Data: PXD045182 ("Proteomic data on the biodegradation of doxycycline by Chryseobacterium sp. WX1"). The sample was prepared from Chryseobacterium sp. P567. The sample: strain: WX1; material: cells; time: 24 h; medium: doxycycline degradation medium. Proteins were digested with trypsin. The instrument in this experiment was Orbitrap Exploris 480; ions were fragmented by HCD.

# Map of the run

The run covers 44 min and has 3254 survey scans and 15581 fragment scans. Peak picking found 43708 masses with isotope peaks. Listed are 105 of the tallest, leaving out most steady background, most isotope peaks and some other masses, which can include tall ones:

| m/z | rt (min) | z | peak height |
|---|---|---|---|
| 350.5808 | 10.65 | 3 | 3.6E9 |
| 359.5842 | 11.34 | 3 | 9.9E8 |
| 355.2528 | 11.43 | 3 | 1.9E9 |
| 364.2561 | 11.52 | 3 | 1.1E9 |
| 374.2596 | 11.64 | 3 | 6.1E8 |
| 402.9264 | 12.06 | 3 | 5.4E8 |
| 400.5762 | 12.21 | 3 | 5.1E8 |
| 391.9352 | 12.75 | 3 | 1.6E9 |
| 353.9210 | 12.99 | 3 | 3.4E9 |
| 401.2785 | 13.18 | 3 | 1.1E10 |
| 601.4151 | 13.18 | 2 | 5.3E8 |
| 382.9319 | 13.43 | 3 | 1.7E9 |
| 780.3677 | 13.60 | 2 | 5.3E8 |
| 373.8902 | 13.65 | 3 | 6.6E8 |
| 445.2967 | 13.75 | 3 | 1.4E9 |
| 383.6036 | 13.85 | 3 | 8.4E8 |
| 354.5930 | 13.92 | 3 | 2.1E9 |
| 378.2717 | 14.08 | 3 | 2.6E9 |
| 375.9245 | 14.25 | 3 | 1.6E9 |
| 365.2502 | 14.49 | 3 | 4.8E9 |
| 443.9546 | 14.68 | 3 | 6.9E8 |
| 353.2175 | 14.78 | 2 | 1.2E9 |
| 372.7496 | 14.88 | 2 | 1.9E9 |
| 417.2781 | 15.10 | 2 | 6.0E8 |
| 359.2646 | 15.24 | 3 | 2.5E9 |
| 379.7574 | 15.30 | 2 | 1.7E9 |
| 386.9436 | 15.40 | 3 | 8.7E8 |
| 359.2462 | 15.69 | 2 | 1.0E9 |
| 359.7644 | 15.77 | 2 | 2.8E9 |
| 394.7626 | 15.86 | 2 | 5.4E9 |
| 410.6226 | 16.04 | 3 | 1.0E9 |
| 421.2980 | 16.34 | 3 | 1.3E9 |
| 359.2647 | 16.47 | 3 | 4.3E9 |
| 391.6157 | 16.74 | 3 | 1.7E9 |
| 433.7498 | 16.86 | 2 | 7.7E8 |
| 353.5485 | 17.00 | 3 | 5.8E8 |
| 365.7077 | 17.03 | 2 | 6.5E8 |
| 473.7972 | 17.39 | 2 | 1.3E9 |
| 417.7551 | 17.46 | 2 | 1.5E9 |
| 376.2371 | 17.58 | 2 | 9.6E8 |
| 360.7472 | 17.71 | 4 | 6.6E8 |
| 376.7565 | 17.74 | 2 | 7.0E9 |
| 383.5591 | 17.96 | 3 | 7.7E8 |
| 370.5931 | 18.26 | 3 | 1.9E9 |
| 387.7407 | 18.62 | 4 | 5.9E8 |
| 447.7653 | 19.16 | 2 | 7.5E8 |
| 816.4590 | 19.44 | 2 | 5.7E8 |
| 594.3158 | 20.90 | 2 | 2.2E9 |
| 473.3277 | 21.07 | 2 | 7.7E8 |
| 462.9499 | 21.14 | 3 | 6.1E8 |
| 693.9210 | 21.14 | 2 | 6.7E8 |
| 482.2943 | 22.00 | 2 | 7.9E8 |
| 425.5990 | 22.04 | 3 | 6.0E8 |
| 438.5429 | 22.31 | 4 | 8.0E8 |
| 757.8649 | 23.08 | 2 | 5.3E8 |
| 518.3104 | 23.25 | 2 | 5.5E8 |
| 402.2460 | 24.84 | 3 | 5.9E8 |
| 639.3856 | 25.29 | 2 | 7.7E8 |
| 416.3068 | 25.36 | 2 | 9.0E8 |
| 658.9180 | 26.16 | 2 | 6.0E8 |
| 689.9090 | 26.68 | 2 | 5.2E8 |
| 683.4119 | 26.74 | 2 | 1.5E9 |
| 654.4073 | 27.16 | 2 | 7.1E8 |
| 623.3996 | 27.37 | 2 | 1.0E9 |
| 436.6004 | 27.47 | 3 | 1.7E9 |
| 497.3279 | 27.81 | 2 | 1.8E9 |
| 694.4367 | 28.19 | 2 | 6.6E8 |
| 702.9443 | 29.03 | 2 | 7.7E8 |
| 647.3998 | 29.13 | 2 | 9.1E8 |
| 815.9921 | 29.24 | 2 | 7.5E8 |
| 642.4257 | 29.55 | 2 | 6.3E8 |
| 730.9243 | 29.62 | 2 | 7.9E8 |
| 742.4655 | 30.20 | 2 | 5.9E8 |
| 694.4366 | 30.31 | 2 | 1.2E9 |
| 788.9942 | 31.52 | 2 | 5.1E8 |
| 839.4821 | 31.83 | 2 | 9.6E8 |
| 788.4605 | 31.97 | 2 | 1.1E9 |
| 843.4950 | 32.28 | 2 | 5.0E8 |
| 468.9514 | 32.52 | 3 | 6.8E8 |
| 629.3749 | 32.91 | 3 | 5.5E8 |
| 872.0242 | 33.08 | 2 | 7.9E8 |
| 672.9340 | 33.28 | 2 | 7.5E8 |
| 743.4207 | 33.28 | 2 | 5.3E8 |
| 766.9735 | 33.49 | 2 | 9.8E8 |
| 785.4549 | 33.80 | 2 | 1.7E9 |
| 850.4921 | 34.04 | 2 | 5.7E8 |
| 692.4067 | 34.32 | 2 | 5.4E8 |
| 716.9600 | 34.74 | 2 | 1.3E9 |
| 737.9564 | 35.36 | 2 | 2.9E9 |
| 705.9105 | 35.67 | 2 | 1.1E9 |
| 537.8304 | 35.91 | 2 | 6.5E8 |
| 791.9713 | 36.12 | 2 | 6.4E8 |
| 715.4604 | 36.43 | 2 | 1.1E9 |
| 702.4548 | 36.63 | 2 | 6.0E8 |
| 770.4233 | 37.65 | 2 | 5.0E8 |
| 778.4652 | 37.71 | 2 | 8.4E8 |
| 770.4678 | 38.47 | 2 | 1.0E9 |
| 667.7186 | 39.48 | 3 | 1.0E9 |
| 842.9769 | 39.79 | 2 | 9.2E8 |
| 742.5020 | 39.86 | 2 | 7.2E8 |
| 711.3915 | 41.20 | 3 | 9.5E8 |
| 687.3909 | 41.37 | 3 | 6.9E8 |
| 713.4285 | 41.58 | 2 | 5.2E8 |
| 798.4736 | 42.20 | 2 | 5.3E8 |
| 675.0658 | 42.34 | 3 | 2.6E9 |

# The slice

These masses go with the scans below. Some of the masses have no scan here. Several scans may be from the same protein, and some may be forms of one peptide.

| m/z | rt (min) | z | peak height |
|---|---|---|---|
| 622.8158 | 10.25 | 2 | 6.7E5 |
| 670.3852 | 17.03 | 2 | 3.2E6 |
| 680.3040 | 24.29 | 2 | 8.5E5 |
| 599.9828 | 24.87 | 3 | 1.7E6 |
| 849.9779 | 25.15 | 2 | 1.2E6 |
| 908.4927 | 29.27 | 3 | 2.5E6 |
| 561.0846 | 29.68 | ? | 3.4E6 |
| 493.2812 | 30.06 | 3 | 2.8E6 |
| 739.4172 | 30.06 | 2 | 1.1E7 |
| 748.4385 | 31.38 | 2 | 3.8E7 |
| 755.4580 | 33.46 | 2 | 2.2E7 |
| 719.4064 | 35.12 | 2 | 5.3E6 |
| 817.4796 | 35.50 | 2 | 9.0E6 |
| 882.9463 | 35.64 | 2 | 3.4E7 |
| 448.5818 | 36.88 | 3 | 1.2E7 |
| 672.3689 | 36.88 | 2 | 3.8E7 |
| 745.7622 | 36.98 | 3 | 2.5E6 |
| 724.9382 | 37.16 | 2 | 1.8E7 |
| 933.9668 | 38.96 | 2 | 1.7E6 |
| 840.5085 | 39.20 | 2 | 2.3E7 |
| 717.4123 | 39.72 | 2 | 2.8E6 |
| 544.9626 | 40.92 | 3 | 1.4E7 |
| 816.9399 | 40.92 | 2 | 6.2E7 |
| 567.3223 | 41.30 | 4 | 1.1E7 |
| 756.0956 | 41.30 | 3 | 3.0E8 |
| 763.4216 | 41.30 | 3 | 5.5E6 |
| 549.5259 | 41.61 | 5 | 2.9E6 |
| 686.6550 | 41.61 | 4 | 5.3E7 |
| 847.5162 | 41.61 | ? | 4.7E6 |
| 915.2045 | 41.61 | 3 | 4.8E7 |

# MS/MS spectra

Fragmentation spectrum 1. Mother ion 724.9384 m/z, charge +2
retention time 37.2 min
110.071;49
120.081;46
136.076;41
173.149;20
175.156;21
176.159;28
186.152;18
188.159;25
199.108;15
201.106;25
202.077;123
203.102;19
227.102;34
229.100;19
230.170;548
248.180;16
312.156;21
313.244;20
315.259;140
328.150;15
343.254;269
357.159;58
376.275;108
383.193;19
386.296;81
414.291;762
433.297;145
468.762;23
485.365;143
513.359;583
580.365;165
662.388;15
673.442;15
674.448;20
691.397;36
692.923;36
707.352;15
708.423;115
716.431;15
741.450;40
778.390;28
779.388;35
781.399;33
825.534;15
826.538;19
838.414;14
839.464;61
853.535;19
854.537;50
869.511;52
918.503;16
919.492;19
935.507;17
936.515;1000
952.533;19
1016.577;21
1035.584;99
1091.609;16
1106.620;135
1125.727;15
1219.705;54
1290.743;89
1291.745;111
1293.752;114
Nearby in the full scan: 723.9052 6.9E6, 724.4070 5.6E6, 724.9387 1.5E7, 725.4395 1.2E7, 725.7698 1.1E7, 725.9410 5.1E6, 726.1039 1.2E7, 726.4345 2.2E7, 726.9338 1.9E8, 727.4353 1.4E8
Likeliest peptide: [TMT6plex]-LAVPMQFGK[TMT6plex]
Confidence: firm, 99%
Also possible: nothing close
Protein: Porin family protein (EU348_02495, A0A411DI92, Chryseobacterium indologenes)
Peak annotations:
| m/z | ion |
|---|---|
| 120.081 | immonium F |
| 201.106 | internal PM-28 |
| 229.100 | internal PM |
| 230.170 | cleaved tag |
| 315.259 | a1 |
| 343.254 | b1 |
| 357.159 | internal PMQ |
| 376.275 | y1 |
| 386.296 | a2 |
| 414.291 | b2 |
| 433.297 | y2 |
| 468.762 | y6(2+) |
| 485.365 | a3 |
| 513.359 | b3 |
| 580.365 | y3 |
| 691.397 | y4-17 |
| 708.423 | y4 |
| 716.431 | prec-17(2+) |
| 741.450 | b5 |
| 839.464 | y5 |
| 869.511 | b6 |
| 919.492 | y6-17 |
| 936.515 | y6 |
| 1016.577 | b7 |
| 1035.584 | y7 |
| 1106.620 | y8 |

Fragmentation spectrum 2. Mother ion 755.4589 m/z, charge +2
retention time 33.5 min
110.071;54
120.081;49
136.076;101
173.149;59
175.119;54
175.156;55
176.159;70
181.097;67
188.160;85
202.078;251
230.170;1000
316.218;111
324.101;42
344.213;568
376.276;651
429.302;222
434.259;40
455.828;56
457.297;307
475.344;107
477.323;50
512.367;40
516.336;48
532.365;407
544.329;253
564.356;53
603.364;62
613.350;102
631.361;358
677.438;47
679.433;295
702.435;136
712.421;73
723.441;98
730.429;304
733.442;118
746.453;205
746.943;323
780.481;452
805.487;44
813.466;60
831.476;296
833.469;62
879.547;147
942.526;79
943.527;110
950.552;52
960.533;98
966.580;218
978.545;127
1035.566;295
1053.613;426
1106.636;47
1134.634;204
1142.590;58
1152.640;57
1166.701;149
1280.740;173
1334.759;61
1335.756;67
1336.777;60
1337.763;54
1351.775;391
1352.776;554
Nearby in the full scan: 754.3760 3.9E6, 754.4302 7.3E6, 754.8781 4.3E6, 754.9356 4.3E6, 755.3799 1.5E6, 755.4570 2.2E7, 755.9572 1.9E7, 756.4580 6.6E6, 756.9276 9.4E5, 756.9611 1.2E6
Likeliest peptide: [TMT6plex]-NLSSVTFGVK[TMT6plex]
Confidence: firm, 99%
Also possible: nothing close
Protein: Porin family protein (EU348_02495, A0A411DI92, Chryseobacterium indologenes)
Peak annotations:
| m/z | ion |
|---|---|
| 120.081 | immonium F |
| 230.170 | cleaved tag |
| 316.218 | a1 |
| 344.213 | b1 |
| 376.276 | y1 |
| 429.302 | a2 |
| 457.297 | b2 |
| 475.344 | y2 |
| 516.336 | a3 |
| 532.365 | y3 |
| 544.329 | b3 |
| 603.364 | a4 |
| 613.350 | b4-18 |
| 631.361 | b4 |
| 679.433 | y4 |
| 702.435 | a5 |
| 712.421 | b5-18 |
| 730.429 | b5 |
| 746.453 | prec-18(2+) |
| 746.943 | prec-17(2+) |
| 780.481 | y5 |
| 813.466 | b6-18 |
| 831.476 | b6 |
| 879.547 | y6 |
| 950.552 | a7 |
| 960.533 | b7-18 |
| 966.580 | y7 |
| 978.545 | b7 |
| 1035.566 | b8 |
| 1053.613 | y8 |
| 1106.636 | a9 |
| 1134.634 | b9 |
| 1166.701 | y9 |

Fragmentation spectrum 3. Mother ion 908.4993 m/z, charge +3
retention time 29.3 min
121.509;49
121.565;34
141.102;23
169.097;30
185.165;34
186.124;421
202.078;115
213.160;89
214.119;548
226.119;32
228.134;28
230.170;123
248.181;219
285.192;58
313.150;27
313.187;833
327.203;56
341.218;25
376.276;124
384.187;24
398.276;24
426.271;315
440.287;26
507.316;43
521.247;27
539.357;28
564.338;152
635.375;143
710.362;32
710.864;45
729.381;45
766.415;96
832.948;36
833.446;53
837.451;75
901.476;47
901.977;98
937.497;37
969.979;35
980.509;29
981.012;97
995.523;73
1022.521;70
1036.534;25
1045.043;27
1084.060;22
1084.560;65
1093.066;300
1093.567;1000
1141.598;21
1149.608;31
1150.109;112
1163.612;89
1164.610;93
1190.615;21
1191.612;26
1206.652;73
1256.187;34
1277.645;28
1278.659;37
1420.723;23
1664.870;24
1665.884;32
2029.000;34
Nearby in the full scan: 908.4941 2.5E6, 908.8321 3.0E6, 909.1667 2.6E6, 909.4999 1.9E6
Likeliest peptide: [TMT6plex]-NVVLIPQSAHGTNPASAAMAGMK[TMT6plex]
Confidence: good, 90%
Also possible: nothing close
Protein: glycine dehydrogenase (aminomethyl-transferring) (gcvP, A0A411DL98, Chryseobacterium indologenes)
Peak annotations:
| m/z | ion |
|---|---|
| 230.170 | cleaved tag |
| 376.276 | y1 |
| 507.316 | y2 |
| 564.338 | y3 |
| 635.375 | y4 |
| 766.415 | y5 |
| 837.451 | y6 |
| 969.979 | y18-17(2+) |
| 995.523 | y8 |
| 1036.534 | b19-17(2+) |
| 1163.612 | y10 |
| 1164.610 | y10 isotope |
| 1277.645 | y11 |
| 1278.659 | y11 isotope |

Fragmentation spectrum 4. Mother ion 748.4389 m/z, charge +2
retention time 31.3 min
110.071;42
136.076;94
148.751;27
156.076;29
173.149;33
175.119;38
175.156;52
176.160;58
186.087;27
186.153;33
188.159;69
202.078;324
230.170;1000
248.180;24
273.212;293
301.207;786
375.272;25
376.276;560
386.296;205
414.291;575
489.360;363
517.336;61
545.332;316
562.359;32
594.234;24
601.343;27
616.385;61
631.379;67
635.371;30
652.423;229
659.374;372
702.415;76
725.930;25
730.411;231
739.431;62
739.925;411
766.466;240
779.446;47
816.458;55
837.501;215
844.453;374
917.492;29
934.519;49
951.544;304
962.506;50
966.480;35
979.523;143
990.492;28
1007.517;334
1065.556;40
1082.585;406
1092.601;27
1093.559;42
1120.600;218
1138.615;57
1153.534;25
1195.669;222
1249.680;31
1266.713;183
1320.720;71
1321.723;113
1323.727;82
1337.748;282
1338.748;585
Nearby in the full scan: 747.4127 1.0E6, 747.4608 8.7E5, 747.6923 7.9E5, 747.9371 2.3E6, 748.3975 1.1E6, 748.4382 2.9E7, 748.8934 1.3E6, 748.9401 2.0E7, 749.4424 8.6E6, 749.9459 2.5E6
Likeliest peptide: [TMT6plex]-AIMNANYLK[TMT6plex]
Confidence: firm, 99%
Also possible: nothing close
Protein: glycine dehydrogenase (aminomethyl-transferring) (gcvP, A0A411DL98, Chryseobacterium indologenes)
Peak annotations:
| m/z | ion |
|---|---|
| 136.076 | immonium Y |
| 186.087 | internal NA |
| 230.170 | cleaved tag |
| 273.212 | a1 |
| 301.207 | b1 |
| 376.276 | y1 |
| 386.296 | a2 |
| 414.291 | b2 |
| 489.360 | y2 |
| 517.336 | a3 |
| 545.332 | b3 |
| 631.379 | a4 |
| 652.423 | y3 |
| 659.374 | b4 |
| 702.415 | a5 |
| 730.411 | b5 |
| 739.431 | prec-18(2+) |
| 739.925 | prec-17(2+) |
| 766.466 | y4 |
| 816.458 | a6 |
| 837.501 | y5 |
| 844.453 | b6 |
| 934.519 | y6-17 |
| 951.544 | y6 |
| 979.523 | a7 |
| 990.492 | b7-17 |
| 1007.517 | b7 |
| 1065.556 | y7-17 |
| 1082.585 | y7 |
| 1092.601 | a8 |
| 1120.600 | b8 |
| 1195.669 | y8 |

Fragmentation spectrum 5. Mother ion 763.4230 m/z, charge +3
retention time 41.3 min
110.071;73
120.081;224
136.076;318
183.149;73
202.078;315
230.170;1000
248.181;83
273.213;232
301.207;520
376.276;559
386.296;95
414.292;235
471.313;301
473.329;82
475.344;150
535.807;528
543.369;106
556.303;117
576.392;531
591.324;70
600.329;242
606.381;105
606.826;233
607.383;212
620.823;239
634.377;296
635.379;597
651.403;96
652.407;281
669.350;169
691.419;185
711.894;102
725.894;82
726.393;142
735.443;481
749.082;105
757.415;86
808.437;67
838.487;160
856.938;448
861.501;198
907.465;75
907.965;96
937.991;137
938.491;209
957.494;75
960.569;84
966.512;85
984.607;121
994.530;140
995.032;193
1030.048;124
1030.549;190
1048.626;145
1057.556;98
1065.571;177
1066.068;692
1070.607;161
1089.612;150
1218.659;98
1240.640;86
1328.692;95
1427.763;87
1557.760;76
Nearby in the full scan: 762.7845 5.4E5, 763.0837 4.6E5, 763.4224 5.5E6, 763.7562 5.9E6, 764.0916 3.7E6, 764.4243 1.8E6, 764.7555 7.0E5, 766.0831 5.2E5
Likeliest peptide: no reliable match

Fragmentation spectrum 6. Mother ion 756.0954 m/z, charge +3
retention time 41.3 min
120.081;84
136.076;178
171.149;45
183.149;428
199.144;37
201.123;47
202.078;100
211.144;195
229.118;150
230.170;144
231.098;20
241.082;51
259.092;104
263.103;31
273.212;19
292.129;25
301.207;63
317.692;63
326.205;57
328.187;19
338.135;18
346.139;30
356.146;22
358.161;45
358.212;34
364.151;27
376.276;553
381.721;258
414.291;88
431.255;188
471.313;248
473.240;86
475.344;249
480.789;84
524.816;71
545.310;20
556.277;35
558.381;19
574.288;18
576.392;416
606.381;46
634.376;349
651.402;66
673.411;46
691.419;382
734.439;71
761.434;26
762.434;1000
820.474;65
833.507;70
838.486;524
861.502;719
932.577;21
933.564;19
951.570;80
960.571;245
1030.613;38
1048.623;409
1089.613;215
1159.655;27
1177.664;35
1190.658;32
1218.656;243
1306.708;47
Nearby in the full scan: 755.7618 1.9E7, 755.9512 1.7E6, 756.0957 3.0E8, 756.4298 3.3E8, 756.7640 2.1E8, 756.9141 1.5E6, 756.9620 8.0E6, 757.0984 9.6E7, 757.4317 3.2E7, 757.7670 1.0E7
Likeliest peptide: [TMT6plex]-ALGYQVVEEPIFDTVK[TMT6plex]
Confidence: firm, 99%
Also possible: nothing close
Protein: glycine dehydrogenase (aminomethyl-transferring) (gcvP, A0A411DL98, Chryseobacterium indologenes)
Peak annotations:
| m/z | ion |
|---|---|
| 120.081 | immonium F |
| 136.076 | immonium Y |
| 171.149 | internal VV-28 |
| 183.149 | internal PI-28 |
| 199.144 | internal VV |
| 201.123 | internal TV |
| 211.144 | internal PI |
| 229.118 | internal VE |
| 230.170 | cleaved tag |
| 231.098 | internal EE-28 |
| 241.082 | internal EE-18 |
| 259.092 | internal EE |
| 263.103 | internal FD |
| 273.212 | a1 |
| 292.129 | internal YQ |
| 301.207 | b1 |
| 328.187 | internal VVE |
| 338.135 | internal EEP-18 |
| 346.139 | internal FDT-18 |
| 356.146 | internal EEP |
| 358.161 | internal VEE |
| 358.212 | internal PIF |
| 364.151 | internal FDT |
| 376.276 | y1 |
| 414.291 | b2 |
| 471.313 | b3 |
| 473.240 | internal PIFD |
| 475.344 | y2 |
| 524.816 | y7(2+) |
| 558.381 | y3-18 |
| 574.288 | internal PIFDT |
| 576.392 | y3 |
| 606.381 | a4 |
| 634.376 | b4 |
| 673.411 | y4-18 |
| 691.419 | y4 |
| 734.439 | a5 |
| 762.434 | b5 |
| 820.474 | y5-18 |
| 833.507 | a6 |
| 838.486 | y5 |
| 861.502 | b6 |
| 932.577 | a7 |
| 933.564 | y6-18 |
| 951.570 | y6 |
| 960.571 | b7 |
| 1030.613 | y7-18 |
| 1048.623 | y7 |
| 1089.613 | b8 |
| 1159.655 | y8-18 |
| 1177.664 | y8 |
| 1190.658 | a9 |
| 1218.656 | b9 |
| 1306.708 | y9 |

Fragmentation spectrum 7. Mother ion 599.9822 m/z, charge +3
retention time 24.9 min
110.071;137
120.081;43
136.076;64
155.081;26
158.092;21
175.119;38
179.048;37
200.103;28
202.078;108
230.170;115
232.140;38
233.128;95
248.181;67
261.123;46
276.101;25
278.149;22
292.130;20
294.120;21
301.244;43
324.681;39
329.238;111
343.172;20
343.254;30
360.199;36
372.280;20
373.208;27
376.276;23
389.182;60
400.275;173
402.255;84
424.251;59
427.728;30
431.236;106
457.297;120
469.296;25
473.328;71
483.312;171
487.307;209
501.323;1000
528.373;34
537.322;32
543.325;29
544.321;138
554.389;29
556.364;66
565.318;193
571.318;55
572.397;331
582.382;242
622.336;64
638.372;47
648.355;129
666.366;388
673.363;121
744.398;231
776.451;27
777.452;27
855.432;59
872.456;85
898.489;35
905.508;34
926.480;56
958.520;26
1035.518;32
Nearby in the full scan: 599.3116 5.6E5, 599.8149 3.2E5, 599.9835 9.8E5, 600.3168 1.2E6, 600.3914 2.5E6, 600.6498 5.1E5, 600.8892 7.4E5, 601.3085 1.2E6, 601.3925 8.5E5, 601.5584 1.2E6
Likeliest peptide: [TMT6plex]-TAYTPYQAEIAQGR
Confidence: firm, 99%
Also possible: nothing close
Protein: glycine dehydrogenase (aminomethyl-transferring) (gcvP, A0A411DL98, Chryseobacterium indologenes)
Peak annotations:
| m/z | ion |
|---|---|
| 136.076 | immonium Y |
| 158.092 | y1-17 |
| 175.119 | y1 |
| 230.170 | cleaved tag |
| 232.140 | y2 |
| 343.172 | y3-17 |
| 360.199 | y3 |
| 389.182 | internal PYQ |
| 402.255 | b2 |
| 427.728 | y8-18(2+) |
| 431.236 | y4 |
| 537.322 | a3 |
| 544.321 | y5 |
| 565.318 | b3 |
| 638.372 | a4 |
| 648.355 | b4-18 |
| 666.366 | b4 |
| 673.363 | y6 |
| 744.398 | y7 |
| 855.432 | y8-17 |
| 872.456 | y8 |
| 898.489 | a6 |
| 926.480 | b6 |
| 1035.518 | y9 |

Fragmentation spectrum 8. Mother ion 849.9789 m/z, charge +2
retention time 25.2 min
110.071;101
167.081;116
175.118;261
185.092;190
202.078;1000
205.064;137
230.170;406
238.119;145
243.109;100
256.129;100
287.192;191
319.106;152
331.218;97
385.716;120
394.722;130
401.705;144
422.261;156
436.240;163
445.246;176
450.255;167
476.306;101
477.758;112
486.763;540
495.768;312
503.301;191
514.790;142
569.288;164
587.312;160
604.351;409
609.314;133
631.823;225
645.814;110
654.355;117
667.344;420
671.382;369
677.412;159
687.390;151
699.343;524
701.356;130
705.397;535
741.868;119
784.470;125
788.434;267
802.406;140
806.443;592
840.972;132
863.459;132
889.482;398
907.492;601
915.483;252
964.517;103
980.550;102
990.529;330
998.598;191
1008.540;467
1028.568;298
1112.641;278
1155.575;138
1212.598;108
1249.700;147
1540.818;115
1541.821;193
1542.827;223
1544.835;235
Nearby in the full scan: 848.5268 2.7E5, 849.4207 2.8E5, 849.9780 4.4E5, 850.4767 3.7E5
Likeliest peptide: [TMT6plex]-GYHNTLLPSAIQR
Confidence: firm, 99%
Also possible: nothing close
Protein: glycine dehydrogenase (aminomethyl-transferring) (gcvP, A0A411DL98, Chryseobacterium indologenes)
Peak annotations:
| m/z | ion |
|---|---|
| 110.071 | immonium H |
| 175.118 | y1 |
| 230.170 | cleaved tag |
| 238.119 | internal PSA-18 |
| 256.129 | internal PSA |
| 287.192 | b1 |
| 422.261 | a2 |
| 450.255 | b2 |
| 514.790 | b7(2+) |
| 587.312 | b3 |
| 654.355 | y6-17 |
| 671.382 | y6 |
| 701.356 | b4 |
| 784.470 | y7 |
| 802.406 | b5 |
| 840.972 | prec-18(2+) |
| 915.483 | b6 |
| 998.598 | y9 |
| 1028.568 | b7 |
| 1112.641 | y10 |
| 1249.700 | y11 |

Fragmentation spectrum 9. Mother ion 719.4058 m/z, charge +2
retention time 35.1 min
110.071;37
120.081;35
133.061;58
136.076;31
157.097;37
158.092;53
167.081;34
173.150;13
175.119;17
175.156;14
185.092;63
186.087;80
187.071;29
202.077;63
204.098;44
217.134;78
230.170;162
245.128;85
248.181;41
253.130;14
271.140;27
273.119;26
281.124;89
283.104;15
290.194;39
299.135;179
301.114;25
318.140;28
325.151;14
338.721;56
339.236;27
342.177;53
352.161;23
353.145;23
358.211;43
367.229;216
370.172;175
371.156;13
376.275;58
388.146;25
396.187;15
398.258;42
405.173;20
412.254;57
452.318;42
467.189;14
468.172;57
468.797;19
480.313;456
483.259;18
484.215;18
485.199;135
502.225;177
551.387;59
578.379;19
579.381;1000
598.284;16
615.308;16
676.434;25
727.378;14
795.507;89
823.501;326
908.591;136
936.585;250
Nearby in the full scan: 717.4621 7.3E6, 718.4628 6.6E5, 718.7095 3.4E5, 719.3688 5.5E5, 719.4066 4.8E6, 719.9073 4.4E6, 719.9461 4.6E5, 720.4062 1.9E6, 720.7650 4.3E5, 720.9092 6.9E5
Likeliest peptide: [TMT6plex]-HLVPFLPSNAN
Confidence: firm, 99%
Also possible: nothing close
Protein: glycine dehydrogenase (aminomethyl-transferring) (gcvP, A0A411DL98, Chryseobacterium indologenes)
Peak annotations:
| m/z | ion |
|---|---|
| 110.071 | immonium H |
| 120.081 | immonium F |
| 133.061 | y1 |
| 157.097 | internal PS-28 |
| 167.081 | internal PS-18 |
| 185.092 | internal PS |
| 186.087 | y2-18 |
| 187.071 | y2-17 |
| 204.098 | y2 |
| 217.134 | internal PF-28 |
| 230.170 | cleaved tag |
| 245.128 | internal PF |
| 273.119 | internal SNA |
| 281.124 | internal PSN-18 |
| 299.135 | internal PSN |
| 301.114 | y3-17 |
| 318.140 | y3 |
| 339.236 | a1 |
| 358.211 | internal PFL |
| 367.229 | b1 |
| 370.172 | internal PSNA |
| 388.146 | y4-17 |
| 405.173 | y4 |
| 412.254 | b5(2+) |
| 452.318 | a2 |
| 468.797 | b6(2+) |
| 480.313 | b2 |
| 484.215 | y5-18 |
| 485.199 | y5-17 |
| 502.225 | y5 |
| 551.387 | a3 |
| 579.381 | b3 |
| 598.284 | y6-17 |
| 615.308 | y6 |
| 676.434 | b4 |
| 795.507 | a5 |
| 823.501 | b5 |
| 908.591 | a6 |
| 936.585 | b6 |

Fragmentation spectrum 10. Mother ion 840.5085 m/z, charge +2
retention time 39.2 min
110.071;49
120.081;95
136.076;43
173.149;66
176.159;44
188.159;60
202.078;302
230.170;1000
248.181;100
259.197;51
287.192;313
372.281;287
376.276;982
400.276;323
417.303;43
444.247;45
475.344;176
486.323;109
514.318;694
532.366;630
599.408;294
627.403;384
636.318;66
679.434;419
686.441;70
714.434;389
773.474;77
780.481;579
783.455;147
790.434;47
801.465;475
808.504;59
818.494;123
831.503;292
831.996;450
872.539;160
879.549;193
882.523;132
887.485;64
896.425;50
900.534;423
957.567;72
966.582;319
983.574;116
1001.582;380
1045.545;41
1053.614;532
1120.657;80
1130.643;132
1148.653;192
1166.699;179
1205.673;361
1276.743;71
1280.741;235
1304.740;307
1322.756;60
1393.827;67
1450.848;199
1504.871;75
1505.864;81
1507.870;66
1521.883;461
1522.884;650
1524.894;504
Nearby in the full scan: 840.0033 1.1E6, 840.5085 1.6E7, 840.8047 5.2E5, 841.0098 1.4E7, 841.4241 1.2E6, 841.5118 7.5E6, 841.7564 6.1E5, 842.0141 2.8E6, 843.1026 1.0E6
Relative to scan 2, this peptide measures about 170.10 Da heavier. Shared peaks include scan 2's y2, y3, y4, y5, y6, y7, y8 and y9. Moved by the same mass: that scan's b1 to 514.318 (b3 here), b2 to 627.403 (b4 here), b3 to 714.434 (b5 here), b4 to 801.465 (b6 here), b5 to 900.534 (b7 here).
Likeliest peptide: [TMT6plex]-GLNLSSVTFGVK[TMT6plex]
Confidence: firm, 99%
Also possible: nothing close
Protein: Porin family protein (EU348_02495, A0A411DI92, Chryseobacterium indologenes)
Peak annotations:
| m/z | ion |
|---|---|
| 120.081 | immonium F |
| 230.170 | cleaved tag |
| 259.197 | a1 |
| 287.192 | b1 |
| 372.281 | a2 |
| 376.276 | y1 |
| 400.276 | b2 |
| 475.344 | y2 |
| 486.323 | a3 |
| 514.318 | b3 |
| 532.366 | y3 |
| 599.408 | a4 |
| 627.403 | b4 |
| 679.434 | y4 |
| 686.441 | a5 |
| 714.434 | b5 |
| 773.474 | a6 |
| 780.481 | y5 |
| 783.455 | b6-18 |
| 801.465 | b6 |
| 831.503 | prec-18(2+) |
| 831.996 | prec-17(2+) |
| 872.539 | a7 |
| 879.549 | y6 |
| 882.523 | b7-18 |
| 900.534 | b7 |
| 966.582 | y7 |
| 983.574 | b8-18 |
| 1001.582 | b8 |
| 1053.614 | y8 |
| 1120.657 | a9 |
| 1130.643 | b9-18 |
| 1148.653 | b9 |
| 1166.699 | y9 |
| 1205.673 | b10 |
| 1276.743 | a11 |
| 1280.741 | y10 |
| 1304.740 | b11 |
| 1393.827 | y11 |

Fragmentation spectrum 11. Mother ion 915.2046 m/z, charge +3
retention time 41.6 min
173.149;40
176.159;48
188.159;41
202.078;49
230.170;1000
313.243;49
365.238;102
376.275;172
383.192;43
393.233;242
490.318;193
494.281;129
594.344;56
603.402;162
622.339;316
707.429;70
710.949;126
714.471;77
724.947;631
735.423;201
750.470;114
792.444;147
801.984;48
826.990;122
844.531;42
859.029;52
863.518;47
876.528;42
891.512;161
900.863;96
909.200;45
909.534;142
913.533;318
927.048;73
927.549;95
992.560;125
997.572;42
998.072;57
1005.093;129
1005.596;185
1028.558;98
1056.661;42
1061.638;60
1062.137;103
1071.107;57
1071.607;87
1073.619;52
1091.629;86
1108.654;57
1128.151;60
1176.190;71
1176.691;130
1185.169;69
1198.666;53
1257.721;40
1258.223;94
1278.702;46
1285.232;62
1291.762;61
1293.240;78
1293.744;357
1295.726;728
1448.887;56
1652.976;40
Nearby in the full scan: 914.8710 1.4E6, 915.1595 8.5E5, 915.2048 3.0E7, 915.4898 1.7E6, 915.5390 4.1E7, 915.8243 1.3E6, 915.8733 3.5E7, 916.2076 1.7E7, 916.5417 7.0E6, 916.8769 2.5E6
Likeliest peptide: [TMT6plex]-YTQIGVTVK[TMT6plex]PGLDYFLNK[TMT6plex]
Confidence: firm, 99%
Also possible: nothing close
Protein: Porin family protein (EU348_02495, A0A411DI92, Chryseobacterium indologenes)
Peak annotations:
| m/z | ion |
|---|---|
| 230.170 | cleaved tag |
| 365.238 | a1 |
| 376.275 | y1 |
| 383.192 | internal PGLD |
| 393.233 | b1 |
| 490.318 | y2 |
| 494.281 | b2 |
| 594.344 | a3 |
| 603.402 | y3 |
| 622.339 | b3 |
| 707.429 | a4 |
| 724.947 | b9(2+) |
| 735.423 | b4 |
| 750.470 | y4 |
| 792.444 | b5 |
| 801.984 | b11(2+) |
| 826.990 | y10(2+) |
| 863.518 | a6 |
| 876.528 | y11(2+) |
| 891.512 | b6 |
| 909.200 | prec-18(3+) |
| 909.534 | prec-17(3+) |
| 913.533 | y5 |
| 927.048 | y12(2+) |
| 927.549 | y12(2+) isotope |
| 992.560 | b7 |
| 997.572 | b14(2+) |
| 998.072 | b14(2+) isotope |
| 1005.093 | y14(2+) |
| 1005.596 | y14(2+) isotope |
| 1028.558 | y6 |
| 1061.638 | y15(2+) |
| 1062.137 | y15(2+) isotope |
| 1071.107 | b15(2+) |
| 1071.607 | b15(2+) isotope |
| 1073.619 | b8-18 |
| 1091.629 | b8 |
| 1176.190 | y17(2+) |
| 1176.691 | y17(2+) isotope |
| 1198.666 | y8 |
| 1278.702 | y9-17 |
| 1295.726 | y9 |
| 1448.887 | b9 |
| 1652.976 | y10 |

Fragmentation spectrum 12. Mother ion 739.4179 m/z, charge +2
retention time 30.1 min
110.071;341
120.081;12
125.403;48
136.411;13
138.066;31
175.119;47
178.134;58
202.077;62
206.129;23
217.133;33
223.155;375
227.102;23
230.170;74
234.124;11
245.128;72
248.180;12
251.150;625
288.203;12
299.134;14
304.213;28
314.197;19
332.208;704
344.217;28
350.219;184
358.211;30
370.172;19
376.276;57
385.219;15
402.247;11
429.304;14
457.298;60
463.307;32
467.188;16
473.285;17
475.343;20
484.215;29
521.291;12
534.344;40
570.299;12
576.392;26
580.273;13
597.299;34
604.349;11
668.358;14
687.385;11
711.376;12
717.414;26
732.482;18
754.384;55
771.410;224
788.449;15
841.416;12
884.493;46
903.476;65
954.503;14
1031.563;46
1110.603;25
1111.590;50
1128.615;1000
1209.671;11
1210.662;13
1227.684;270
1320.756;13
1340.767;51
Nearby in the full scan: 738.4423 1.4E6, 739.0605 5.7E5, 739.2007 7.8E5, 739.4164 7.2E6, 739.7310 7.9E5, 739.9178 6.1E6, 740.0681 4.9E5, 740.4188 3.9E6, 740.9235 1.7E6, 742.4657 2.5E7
Likeliest peptide: HLVPFLPSNANIR
Confidence: firm, 99%
Also possible: nothing close
Protein: glycine dehydrogenase (aminomethyl-transferring) (gcvP, A0A411DL98, Chryseobacterium indologenes)
Peak annotations:
| m/z | ion |
|---|---|
| 110.071 | immonium H |
| 120.081 | immonium F |
| 175.119 | y1 |
| 217.133 | internal PF-28 |
| 223.155 | a2 |
| 245.128 | internal PF |
| 251.150 | b2 |
| 288.203 | y2 |
| 299.134 | internal PSN |
| 332.208 | b3-18 |
| 350.219 | b3 |
| 358.211 | internal PFL |
| 370.172 | internal PSNA |
| 385.219 | y3-17 |
| 402.247 | y3 |
| 473.285 | y4 |
| 484.215 | internal PSNAN |
| 570.299 | y5-17 |
| 597.299 | internal PSNANI |
| 754.384 | y7-17 |
| 771.410 | y7 |
| 884.493 | y8 |
| 1031.563 | y9 |
| 1110.603 | y10-18 |
| 1111.590 | y10-17 |
| 1128.615 | y10 |
| 1209.671 | y11-18 |
| 1210.662 | y11-17 |
| 1227.684 | y11 |
| 1340.767 | y12 |

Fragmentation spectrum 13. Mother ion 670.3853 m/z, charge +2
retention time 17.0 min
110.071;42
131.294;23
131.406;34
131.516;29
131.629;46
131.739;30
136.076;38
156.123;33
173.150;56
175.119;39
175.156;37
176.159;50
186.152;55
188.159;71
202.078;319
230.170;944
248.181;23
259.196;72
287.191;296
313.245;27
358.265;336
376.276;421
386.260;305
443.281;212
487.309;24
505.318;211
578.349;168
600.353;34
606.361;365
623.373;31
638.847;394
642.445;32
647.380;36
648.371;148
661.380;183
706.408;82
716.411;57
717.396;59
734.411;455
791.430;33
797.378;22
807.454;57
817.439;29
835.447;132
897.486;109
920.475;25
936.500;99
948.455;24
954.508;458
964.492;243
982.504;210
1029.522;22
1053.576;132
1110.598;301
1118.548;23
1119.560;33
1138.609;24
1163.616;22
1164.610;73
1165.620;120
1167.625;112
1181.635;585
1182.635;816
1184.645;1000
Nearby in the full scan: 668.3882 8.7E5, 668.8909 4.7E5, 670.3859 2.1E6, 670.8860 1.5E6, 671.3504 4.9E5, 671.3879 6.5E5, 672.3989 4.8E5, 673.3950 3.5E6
Likeliest peptide: [TMT6plex]-GVGYQTEK[TMT6plex]
Confidence: firm, 99%
Also possible: nothing close
Protein: Porin family protein (EU348_02495, A0A411DI92, Chryseobacterium indologenes)
Peak annotations:
| m/z | ion |
|---|---|
| 136.076 | immonium Y |
| 230.170 | cleaved tag |
| 259.196 | a1 |
| 287.191 | b1 |
| 358.265 | a2 |
| 376.276 | y1 |
| 386.260 | b2 |
| 443.281 | b3 |
| 487.309 | y2-18 |
| 505.318 | y2 |
| 606.361 | y3 |
| 661.380 | prec-18(2+) |
| 716.411 | y4-18 |
| 717.396 | y4-17 |
| 807.454 | a6 |
| 817.439 | b6-18 |
| 835.447 | b6 |
| 897.486 | y5 |
| 936.500 | y6-18 |
| 954.508 | y6 |
| 964.492 | b7 |
| 1053.576 | y7 |

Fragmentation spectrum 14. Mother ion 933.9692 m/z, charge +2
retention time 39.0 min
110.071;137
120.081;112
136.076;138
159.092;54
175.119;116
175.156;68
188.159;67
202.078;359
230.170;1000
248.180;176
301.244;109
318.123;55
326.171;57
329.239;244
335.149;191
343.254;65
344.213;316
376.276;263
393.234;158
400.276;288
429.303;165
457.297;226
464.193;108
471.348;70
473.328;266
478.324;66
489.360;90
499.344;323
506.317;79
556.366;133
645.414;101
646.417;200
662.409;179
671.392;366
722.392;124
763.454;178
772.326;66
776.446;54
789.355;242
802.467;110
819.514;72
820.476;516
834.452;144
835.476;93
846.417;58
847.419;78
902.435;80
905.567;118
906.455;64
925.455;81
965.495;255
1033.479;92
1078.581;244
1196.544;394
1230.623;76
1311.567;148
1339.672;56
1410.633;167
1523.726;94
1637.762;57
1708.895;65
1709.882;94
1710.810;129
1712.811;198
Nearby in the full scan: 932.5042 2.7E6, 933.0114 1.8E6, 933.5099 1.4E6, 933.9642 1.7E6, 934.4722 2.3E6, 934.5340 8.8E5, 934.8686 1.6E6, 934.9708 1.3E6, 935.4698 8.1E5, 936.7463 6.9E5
Likeliest peptide: [TMT6plex]-NIVDYMLPVEEC[Carbamidomethyl]R
Confidence: firm, 99%
Also possible: nothing close
Protein: Uncharacterized protein (EU348_05625, A0A411DK28, Chryseobacterium indologenes)
Peak annotations:
| m/z | ion |
|---|---|
| 136.076 | immonium Y |
| 175.119 | y1 |
| 230.170 | cleaved tag |
| 318.123 | y2-17 |
| 326.171 | internal PVE |
| 335.149 | y2 |
| 344.213 | b1 |
| 429.303 | a2 |
| 457.297 | b2 |
| 464.193 | y3 |
| 556.366 | b3 |
| 671.392 | b4 |
| 772.326 | y6-17 |
| 789.355 | y6 |
| 834.452 | b5 |
| 902.435 | y7 |
| 925.455 | prec-17(2+) |
| 965.495 | b6 |
| 1033.479 | y8 |
| 1078.581 | b7 |
| 1196.544 | y9 |
| 1311.567 | y10 |
| 1410.633 | y11 |
| 1523.726 | y12 |

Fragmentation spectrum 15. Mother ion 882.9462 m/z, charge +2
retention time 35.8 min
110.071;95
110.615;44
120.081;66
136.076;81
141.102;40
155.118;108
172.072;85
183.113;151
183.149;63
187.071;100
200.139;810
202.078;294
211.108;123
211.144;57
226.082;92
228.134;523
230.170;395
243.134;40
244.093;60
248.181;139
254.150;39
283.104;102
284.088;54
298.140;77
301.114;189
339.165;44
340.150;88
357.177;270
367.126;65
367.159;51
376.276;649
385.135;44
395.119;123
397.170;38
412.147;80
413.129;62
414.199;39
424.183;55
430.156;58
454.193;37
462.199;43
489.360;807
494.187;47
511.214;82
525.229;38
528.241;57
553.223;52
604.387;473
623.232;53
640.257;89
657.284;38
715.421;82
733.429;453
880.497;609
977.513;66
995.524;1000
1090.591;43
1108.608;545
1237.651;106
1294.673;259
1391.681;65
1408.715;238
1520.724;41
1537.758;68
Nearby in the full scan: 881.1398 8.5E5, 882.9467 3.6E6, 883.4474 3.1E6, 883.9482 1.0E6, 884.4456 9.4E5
Likeliest peptide: NLENGEIDFEDLK[TMT6plex]
Confidence: firm, 99%
Also possible: nothing close
Protein: glycine dehydrogenase (aminomethyl-transferring) (gcvP, A0A411DL98, Chryseobacterium indologenes)
Peak annotations:
| m/z | ion |
|---|---|
| 120.081 | immonium F |
| 172.072 | internal NG |
| 187.071 | internal GE |
| 200.139 | a2 |
| 211.108 | b2-17 |
| 226.082 | internal EN-18 |
| 228.134 | b2 |
| 230.170 | cleaved tag |
| 243.134 | internal LE |
| 244.093 | internal EN |
| 283.104 | internal ENG-18 |
| 301.114 | internal ENG |
| 339.165 | b3-18 |
| 340.150 | b3-17 |
| 357.177 | b3 |
| 376.276 | y1 |
| 414.199 | internal LENG |
| 430.156 | internal ENGE |
| 454.193 | b4-17 |
| 489.360 | y2 |
| 511.214 | b5-17 |
| 528.241 | b5 |
| 604.387 | y3 |
| 640.257 | b6-17 |
| 657.284 | b6 |
| 715.421 | y4-18 |
| 733.429 | y4 |
| 880.497 | y5 |
| 977.513 | y6-18 |
| 995.524 | y6 |
| 1090.591 | y7-18 |
| 1108.608 | y7 |
| 1237.651 | y8 |
| 1294.673 | y9 |
| 1391.681 | y10-17 |
| 1408.715 | y10 |
| 1520.724 | y11-17 |
| 1537.758 | y11 |

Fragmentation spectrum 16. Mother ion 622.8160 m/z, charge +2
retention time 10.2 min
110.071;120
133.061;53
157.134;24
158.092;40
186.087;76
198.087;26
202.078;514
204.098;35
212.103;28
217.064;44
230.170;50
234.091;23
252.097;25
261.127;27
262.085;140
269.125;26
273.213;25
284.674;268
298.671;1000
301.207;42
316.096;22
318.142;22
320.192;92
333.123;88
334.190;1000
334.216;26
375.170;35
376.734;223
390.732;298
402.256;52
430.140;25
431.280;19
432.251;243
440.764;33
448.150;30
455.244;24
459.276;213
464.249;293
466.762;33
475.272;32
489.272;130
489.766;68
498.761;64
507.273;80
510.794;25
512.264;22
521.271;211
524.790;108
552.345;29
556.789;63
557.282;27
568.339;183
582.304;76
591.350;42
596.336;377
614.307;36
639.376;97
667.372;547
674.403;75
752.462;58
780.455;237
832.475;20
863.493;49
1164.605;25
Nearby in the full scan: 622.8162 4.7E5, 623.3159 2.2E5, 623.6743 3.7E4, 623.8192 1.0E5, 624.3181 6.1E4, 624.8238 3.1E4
Likeliest peptide: [TMT6plex]-ATGHAIM[Oxidation]NAN
Confidence: firm, 99%
Also possible: nothing close
Protein: glycine dehydrogenase (aminomethyl-transferring) (gcvP, A0A411DL98, Chryseobacterium indologenes)
Peak annotations:
| m/z | ion |
|---|---|
| 110.071 | immonium H |
| 133.061 | y1 |
| 186.087 | y2-18 |
| 204.098 | y2 |
| 230.170 | cleaved tag |
| 234.091 | internal M[Oxidation]N-28 |
| 261.127 | internal IM[Oxidation] |
| 262.085 | internal M[Oxidation]N |
| 273.213 | a1 |
| 301.207 | b1 |
| 318.142 | y3 |
| 333.123 | internal M[Oxidation]NA |
| 334.190 | b5(2+) |
| 375.170 | internal IM[Oxidation]N |
| 390.732 | b6(2+) |
| 402.256 | b2 |
| 431.280 | a3 |
| 448.150 | y4-17 |
| 455.244 | b7-18(2+) |
| 459.276 | b3 |
| 464.249 | b7(2+) |
| 512.264 | b8-18(2+) |
| 521.271 | b8(2+) |
| 556.789 | b9(2+) |
| 568.339 | a4 |
| 596.336 | b4 |
| 614.307 | prec-17(2+) |
| 639.376 | a5 |
| 667.372 | b5 |
| 752.462 | a6 |
| 780.455 | b6 |
| 863.493 | b7-64 |

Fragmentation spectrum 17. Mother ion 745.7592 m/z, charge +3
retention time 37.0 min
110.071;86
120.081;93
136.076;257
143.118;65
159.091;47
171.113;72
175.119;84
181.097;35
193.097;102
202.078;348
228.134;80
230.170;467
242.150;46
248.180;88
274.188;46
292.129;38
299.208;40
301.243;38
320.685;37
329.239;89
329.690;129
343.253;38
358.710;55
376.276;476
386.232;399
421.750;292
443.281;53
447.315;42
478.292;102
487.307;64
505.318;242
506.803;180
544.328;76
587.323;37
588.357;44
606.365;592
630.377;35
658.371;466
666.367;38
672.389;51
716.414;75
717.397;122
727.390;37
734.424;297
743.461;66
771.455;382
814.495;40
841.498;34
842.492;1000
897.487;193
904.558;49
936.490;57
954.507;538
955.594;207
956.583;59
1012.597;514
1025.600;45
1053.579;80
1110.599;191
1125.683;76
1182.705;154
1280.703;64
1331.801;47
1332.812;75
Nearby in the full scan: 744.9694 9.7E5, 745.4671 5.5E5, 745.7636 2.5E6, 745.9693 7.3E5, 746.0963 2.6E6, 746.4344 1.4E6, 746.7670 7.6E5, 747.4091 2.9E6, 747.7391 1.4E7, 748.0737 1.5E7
Relative to scan 13, this peptide measures about 895.50 Da heavier. Recurring here: scan 13's y1, y2, y3, y5, y6 and y7. Moved by the same mass: that scan's b1 to 1182.705 (b10 here).
Likeliest peptide: [TMT6plex]-VNTNLAIGLGVGYQTEK[TMT6plex]
Confidence: firm, 99%
Also possible: nothing close
Protein: Porin family protein (EU348_02495, A0A411DI92, Chryseobacterium indologenes)
Peak annotations:
| m/z | ion |
|---|---|
| 136.076 | immonium Y |
| 143.118 | internal IG-28 |
| 171.113 | internal IG |
| 228.134 | internal NL |
| 230.170 | cleaved tag |
| 242.150 | internal AIG |
| 292.129 | internal YQ |
| 301.243 | a1 |
| 329.239 | b1 |
| 358.710 | y4-18(2+) |
| 376.276 | y1 |
| 443.281 | b2 |
| 487.307 | y2-18 |
| 505.318 | y2 |
| 544.328 | b3 |
| 588.357 | y3-18 |
| 606.365 | y3 |
| 630.377 | a4 |
| 658.371 | b4 |
| 716.414 | y4-18 |
| 717.397 | y4-17 |
| 734.424 | y4 |
| 743.461 | a5 |
| 771.455 | b5 |
| 814.495 | a6 |
| 842.492 | b6 |
| 897.487 | y5 |
| 936.490 | y6-18 |
| 954.507 | y6 |
| 1012.597 | b8 |
| 1053.579 | y7 |
| 1110.599 | y8 |
| 1125.683 | b9 |
| 1182.705 | b10 |
| 1280.703 | y10 |

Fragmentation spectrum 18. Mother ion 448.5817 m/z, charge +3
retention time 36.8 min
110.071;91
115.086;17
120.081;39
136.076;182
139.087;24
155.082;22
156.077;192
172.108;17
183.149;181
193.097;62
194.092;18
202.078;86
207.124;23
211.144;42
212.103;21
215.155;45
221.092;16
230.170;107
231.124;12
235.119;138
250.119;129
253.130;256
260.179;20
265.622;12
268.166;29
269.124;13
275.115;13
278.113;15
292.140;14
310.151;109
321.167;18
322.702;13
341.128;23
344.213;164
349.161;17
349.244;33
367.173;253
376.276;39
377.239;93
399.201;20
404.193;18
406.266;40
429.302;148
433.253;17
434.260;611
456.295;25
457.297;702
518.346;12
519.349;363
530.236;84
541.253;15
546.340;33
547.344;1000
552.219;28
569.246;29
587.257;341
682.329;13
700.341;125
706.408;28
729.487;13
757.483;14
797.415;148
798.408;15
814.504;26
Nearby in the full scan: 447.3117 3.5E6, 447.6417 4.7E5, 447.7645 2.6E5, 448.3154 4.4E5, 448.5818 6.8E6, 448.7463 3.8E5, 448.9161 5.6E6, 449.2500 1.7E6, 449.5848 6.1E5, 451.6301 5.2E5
Likeliest peptide: [TMT6plex]-FGIPLGYGGPH
Confidence: firm, 99%
Also possible: nothing close
Protein: glycine dehydrogenase (aminomethyl-transferring) (gcvP, A0A411DL98, Chryseobacterium indologenes)
Peak annotations:
| m/z | ion |
|---|---|
| 110.071 | immonium H |
| 120.081 | immonium F |
| 136.076 | immonium Y |
| 155.082 | internal GP |
| 156.077 | y1 |
| 183.149 | internal IP-28 |
| 193.097 | internal GY-28 |
| 211.144 | internal IP |
| 212.103 | internal GGP |
| 221.092 | internal GY |
| 230.170 | cleaved tag |
| 235.119 | y2-18 |
| 253.130 | y2 |
| 265.622 | y5(2+) |
| 268.166 | internal GIP |
| 278.113 | internal GYG |
| 292.140 | y3-18 |
| 310.151 | y3 |
| 349.161 | y4-18 |
| 349.244 | a1 |
| 367.173 | y4 |
| 377.239 | b1 |
| 399.201 | y8(2+) |
| 406.266 | a2 |
| 434.260 | b2 |
| 519.349 | a3 |
| 530.236 | y5 |
| 547.344 | b3 |
| 587.257 | y6 |
| 700.341 | y7 |
| 729.487 | a5 |
| 757.483 | b5 |
| 814.504 | b6 |

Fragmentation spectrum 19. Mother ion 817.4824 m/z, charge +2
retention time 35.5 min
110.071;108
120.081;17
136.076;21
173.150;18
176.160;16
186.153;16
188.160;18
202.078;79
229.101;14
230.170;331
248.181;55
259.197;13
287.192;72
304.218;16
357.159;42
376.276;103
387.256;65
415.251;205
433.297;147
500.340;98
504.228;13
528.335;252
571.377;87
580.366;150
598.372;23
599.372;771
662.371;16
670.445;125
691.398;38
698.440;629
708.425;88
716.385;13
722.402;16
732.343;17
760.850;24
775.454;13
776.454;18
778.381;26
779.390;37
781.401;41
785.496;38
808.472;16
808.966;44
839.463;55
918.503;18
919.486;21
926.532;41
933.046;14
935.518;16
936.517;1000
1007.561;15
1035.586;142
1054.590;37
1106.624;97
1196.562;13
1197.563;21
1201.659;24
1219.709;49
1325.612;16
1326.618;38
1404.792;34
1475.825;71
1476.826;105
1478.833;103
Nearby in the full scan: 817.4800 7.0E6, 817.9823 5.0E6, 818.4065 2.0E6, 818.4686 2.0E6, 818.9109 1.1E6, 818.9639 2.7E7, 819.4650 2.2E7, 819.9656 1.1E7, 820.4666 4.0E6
Compared with scan 1, the neutral mass is about 185.09 Da heavier. Recurring here: scan 1's y1, y2, y3, y4, y5, y6, y7 and y8. Shifted by that mass: scan 1's b1 to 528.335 (b3 here), b2 to 599.372 (b4 here), b3 to 698.440 (b5 here), b5 to 926.532 (b7 here), b6 to 1054.590 (b8 here).
Likeliest peptide: [TMT6plex]-GQLAVPMQFGK[TMT6plex]
Confidence: firm, 99%
Also possible: nothing close
Protein: Porin family protein (EU348_02495, A0A411DI92, Chryseobacterium indologenes)
Peak annotations:
| m/z | ion |
|---|---|
| 120.081 | immonium F |
| 229.101 | internal PM |
| 230.170 | cleaved tag |
| 259.197 | a1 |
| 287.192 | b1 |
| 357.159 | internal PMQ |
| 376.276 | y1 |
| 387.256 | a2 |
| 415.251 | b2 |
| 433.297 | y2 |
| 500.340 | a3 |
| 504.228 | internal PMQF |
| 528.335 | b3 |
| 571.377 | a4 |
| 580.366 | y3 |
| 599.372 | b4 |
| 670.445 | a5 |
| 691.398 | y4-17 |
| 698.440 | b5 |
| 708.425 | y4 |
| 808.472 | prec-18(2+) |
| 808.966 | prec-17(2+) |
| 839.463 | y5 |
| 919.486 | y6-17 |
| 926.532 | b7 |
| 936.517 | y6 |
| 1035.586 | y7 |
| 1054.590 | b8 |
| 1106.624 | y8 |
| 1201.659 | b9 |
| 1219.709 | y9 |

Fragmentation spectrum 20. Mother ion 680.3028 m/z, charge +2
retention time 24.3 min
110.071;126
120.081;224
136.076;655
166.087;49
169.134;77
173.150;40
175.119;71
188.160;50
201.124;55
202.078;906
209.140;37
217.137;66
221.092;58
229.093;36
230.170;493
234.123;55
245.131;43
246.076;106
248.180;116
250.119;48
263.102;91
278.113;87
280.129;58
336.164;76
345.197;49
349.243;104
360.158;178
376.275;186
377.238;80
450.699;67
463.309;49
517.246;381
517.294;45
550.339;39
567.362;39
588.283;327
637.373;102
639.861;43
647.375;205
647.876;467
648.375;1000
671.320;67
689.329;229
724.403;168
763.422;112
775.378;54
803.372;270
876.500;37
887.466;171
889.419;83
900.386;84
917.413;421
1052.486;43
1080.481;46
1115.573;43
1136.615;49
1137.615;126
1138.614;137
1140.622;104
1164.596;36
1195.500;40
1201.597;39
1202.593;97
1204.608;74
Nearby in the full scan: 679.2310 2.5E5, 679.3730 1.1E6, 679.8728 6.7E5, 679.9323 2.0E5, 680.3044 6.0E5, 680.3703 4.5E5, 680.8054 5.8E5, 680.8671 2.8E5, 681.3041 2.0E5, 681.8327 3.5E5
Likeliest peptide: [TMT6plex]-DGDATNNYNF
Confidence: firm, 99%
Also possible: nothing close
Protein: Porin family protein (EU348_02495, A0A411DI92, Chryseobacterium indologenes)
Peak annotations:
| m/z | ion |
|---|---|
| 120.081 | immonium F |
| 136.076 | immonium Y |
| 166.087 | y1 |
| 230.170 | cleaved tag |
| 263.102 | y2-17 |
| 280.129 | y2 |
| 345.197 | b1 |
| 517.246 | b3 |
| 588.283 | b4 |
| 671.320 | b5-18 |
| 689.329 | b5 |
| 775.378 | a6 |
| 803.372 | b6 |
| 889.419 | a7 |
| 900.386 | b7-17 |
| 917.413 | b7 |
| 1052.486 | a8 |
| 1080.481 | b8 |

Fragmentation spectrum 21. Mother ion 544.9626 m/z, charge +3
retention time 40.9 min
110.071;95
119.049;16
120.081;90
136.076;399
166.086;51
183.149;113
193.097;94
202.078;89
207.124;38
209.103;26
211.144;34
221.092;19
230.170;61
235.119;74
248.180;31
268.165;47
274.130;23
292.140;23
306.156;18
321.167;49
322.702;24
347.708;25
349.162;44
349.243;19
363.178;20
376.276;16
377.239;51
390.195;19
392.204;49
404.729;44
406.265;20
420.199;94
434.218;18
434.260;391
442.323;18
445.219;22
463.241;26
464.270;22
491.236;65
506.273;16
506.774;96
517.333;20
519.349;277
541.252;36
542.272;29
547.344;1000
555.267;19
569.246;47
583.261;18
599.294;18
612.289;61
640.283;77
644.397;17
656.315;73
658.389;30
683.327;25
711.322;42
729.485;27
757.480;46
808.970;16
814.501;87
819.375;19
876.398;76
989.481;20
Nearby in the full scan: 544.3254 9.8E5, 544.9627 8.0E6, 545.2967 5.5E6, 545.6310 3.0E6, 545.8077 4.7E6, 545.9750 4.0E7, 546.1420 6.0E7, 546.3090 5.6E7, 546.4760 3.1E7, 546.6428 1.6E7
Against scan 18, this peptide measures about 289.14 Da heavier. The peaks in common include scan 18's b1, b2, b3, b5 and b6. Shifted by that mass: that scan's y1 to 445.219 (y4 here), y2 to 542.272 (y5 here), y3 to 599.294 (y6 here), y4 to 656.315 (y7 here), y5 to 819.375 (y8 here).
Likeliest peptide: [TMT6plex]-FGIPLGYGGPHAAF
Confidence: firm, 99%
Also possible: nothing close
Protein: glycine dehydrogenase (aminomethyl-transferring) (gcvP, A0A411DL98, Chryseobacterium indologenes)
Peak annotations:
| m/z | ion |
|---|---|
| 110.071 | immonium H |
| 120.081 | immonium F |
| 136.076 | immonium Y |
| 166.086 | y1 |
| 183.149 | internal IP-28 |
| 193.097 | internal GY-28 |
| 207.124 | internal PH-28 |
| 209.103 | internal HA |
| 211.144 | internal IP |
| 221.092 | internal GY |
| 230.170 | cleaved tag |
| 235.119 | internal PH |
| 268.165 | internal GIP |
| 292.140 | internal GPH |
| 306.156 | internal PHA |
| 349.162 | internal GGPH |
| 349.243 | a1 |
| 363.178 | internal GPHA |
| 377.239 | b1 |
| 406.265 | a2 |
| 434.260 | b2 |
| 445.219 | y4 |
| 519.349 | a3 |
| 542.272 | y5 |
| 547.344 | b3 |
| 599.294 | y6 |
| 644.397 | b4 |
| 656.315 | y7 |
| 729.485 | a5 |
| 757.480 | b5 |
| 814.501 | b6 |
| 819.375 | y8 |
| 876.398 | y9 |
| 989.481 | y10 |

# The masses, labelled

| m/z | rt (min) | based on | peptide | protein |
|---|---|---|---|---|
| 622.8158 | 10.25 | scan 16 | [TMT6plex]-ATGHAIM[Oxidation]NAN | gcvP |
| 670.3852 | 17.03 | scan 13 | [TMT6plex]-GVGYQTEK[TMT6plex] | Porin family protein (A0A411DI92) |
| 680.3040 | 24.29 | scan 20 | [TMT6plex]-DGDATNNYNF | Porin family protein (A0A411DI92) |
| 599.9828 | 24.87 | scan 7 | [TMT6plex]-TAYTPYQAEIAQGR | gcvP |
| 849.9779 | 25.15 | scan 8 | [TMT6plex]-GYHNTLLPSAIQR | gcvP |
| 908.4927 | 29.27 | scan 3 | [TMT6plex]-NVVLIPQSAHGTNPASAAMAGMK[TMT6plex] | gcvP |
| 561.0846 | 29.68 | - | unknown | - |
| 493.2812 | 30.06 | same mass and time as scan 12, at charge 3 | HLVPFLPSNANIR | gcvP |
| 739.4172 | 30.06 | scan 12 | HLVPFLPSNANIR | gcvP |
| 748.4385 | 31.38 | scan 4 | [TMT6plex]-AIMNANYLK[TMT6plex] | gcvP |
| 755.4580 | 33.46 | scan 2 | [TMT6plex]-NLSSVTFGVK[TMT6plex] | Porin family protein (A0A411DI92) |
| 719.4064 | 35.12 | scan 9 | [TMT6plex]-HLVPFLPSNAN | gcvP |
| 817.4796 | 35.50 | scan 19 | [TMT6plex]-GQLAVPMQFGK[TMT6plex] | Porin family protein (A0A411DI92) |
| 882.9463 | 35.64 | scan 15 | NLENGEIDFEDLK[TMT6plex] | gcvP |
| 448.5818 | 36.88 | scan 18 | [TMT6plex]-FGIPLGYGGPH | gcvP |
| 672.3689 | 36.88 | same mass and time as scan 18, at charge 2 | [TMT6plex]-FGIPLGYGGPH | gcvP |
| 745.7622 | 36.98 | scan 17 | [TMT6plex]-VNTNLAIGLGVGYQTEK[TMT6plex] | Porin family protein (A0A411DI92) |
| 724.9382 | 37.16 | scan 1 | [TMT6plex]-LAVPMQFGK[TMT6plex] | Porin family protein (A0A411DI92) |
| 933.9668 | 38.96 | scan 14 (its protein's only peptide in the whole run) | [TMT6plex]-NIVDYMLPVEEC[Carbamidomethyl]R | Uncharacterized protein (A0A411DK28) (rests on one peptide) |
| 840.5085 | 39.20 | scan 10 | [TMT6plex]-GLNLSSVTFGVK[TMT6plex] | Porin family protein (A0A411DI92) |
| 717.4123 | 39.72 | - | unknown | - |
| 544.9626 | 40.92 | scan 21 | [TMT6plex]-FGIPLGYGGPHAAF | gcvP |
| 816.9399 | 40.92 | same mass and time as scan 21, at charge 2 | [TMT6plex]-FGIPLGYGGPHAAF | gcvP |
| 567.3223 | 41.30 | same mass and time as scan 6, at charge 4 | [TMT6plex]-ALGYQVVEEPIFDTVK[TMT6plex] | gcvP |
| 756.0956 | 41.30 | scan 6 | [TMT6plex]-ALGYQVVEEPIFDTVK[TMT6plex] | gcvP |
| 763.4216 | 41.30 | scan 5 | unknown | - |
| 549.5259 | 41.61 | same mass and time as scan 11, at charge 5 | [TMT6plex]-YTQIGVTVK[TMT6plex]PGLDYFLNK[TMT6plex] | Porin family protein (A0A411DI92) |
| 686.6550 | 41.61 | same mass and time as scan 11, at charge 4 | [TMT6plex]-YTQIGVTVK[TMT6plex]PGLDYFLNK[TMT6plex] | Porin family protein (A0A411DI92) |
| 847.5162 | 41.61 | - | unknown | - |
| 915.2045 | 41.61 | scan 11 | [TMT6plex]-YTQIGVTVK[TMT6plex]PGLDYFLNK[TMT6plex] | Porin family protein (A0A411DI92) |

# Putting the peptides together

- Scans 1, 2, 10, 11, 13, 17, 19 and 20: 8 peptides of Porin family protein (EU348_02495, A0A411DI92, Chryseobacterium indologenes). These scans cover residues 58-74, 119-129, 155-172 and 192-213 of its 218 residues.
- Scans 3, 4, 6, 7, 8, 9, 12, 15, 16, 18 and 21: 11 peptides of glycine dehydrogenase (aminomethyl-transferring) (gcvP, A0A411DL98, Chryseobacterium indologenes). These scans cover residues 80-92, 102-115, 269-282, 373-388, 590-612, 618-630, 723-735 and 774-786 of its 952 residues.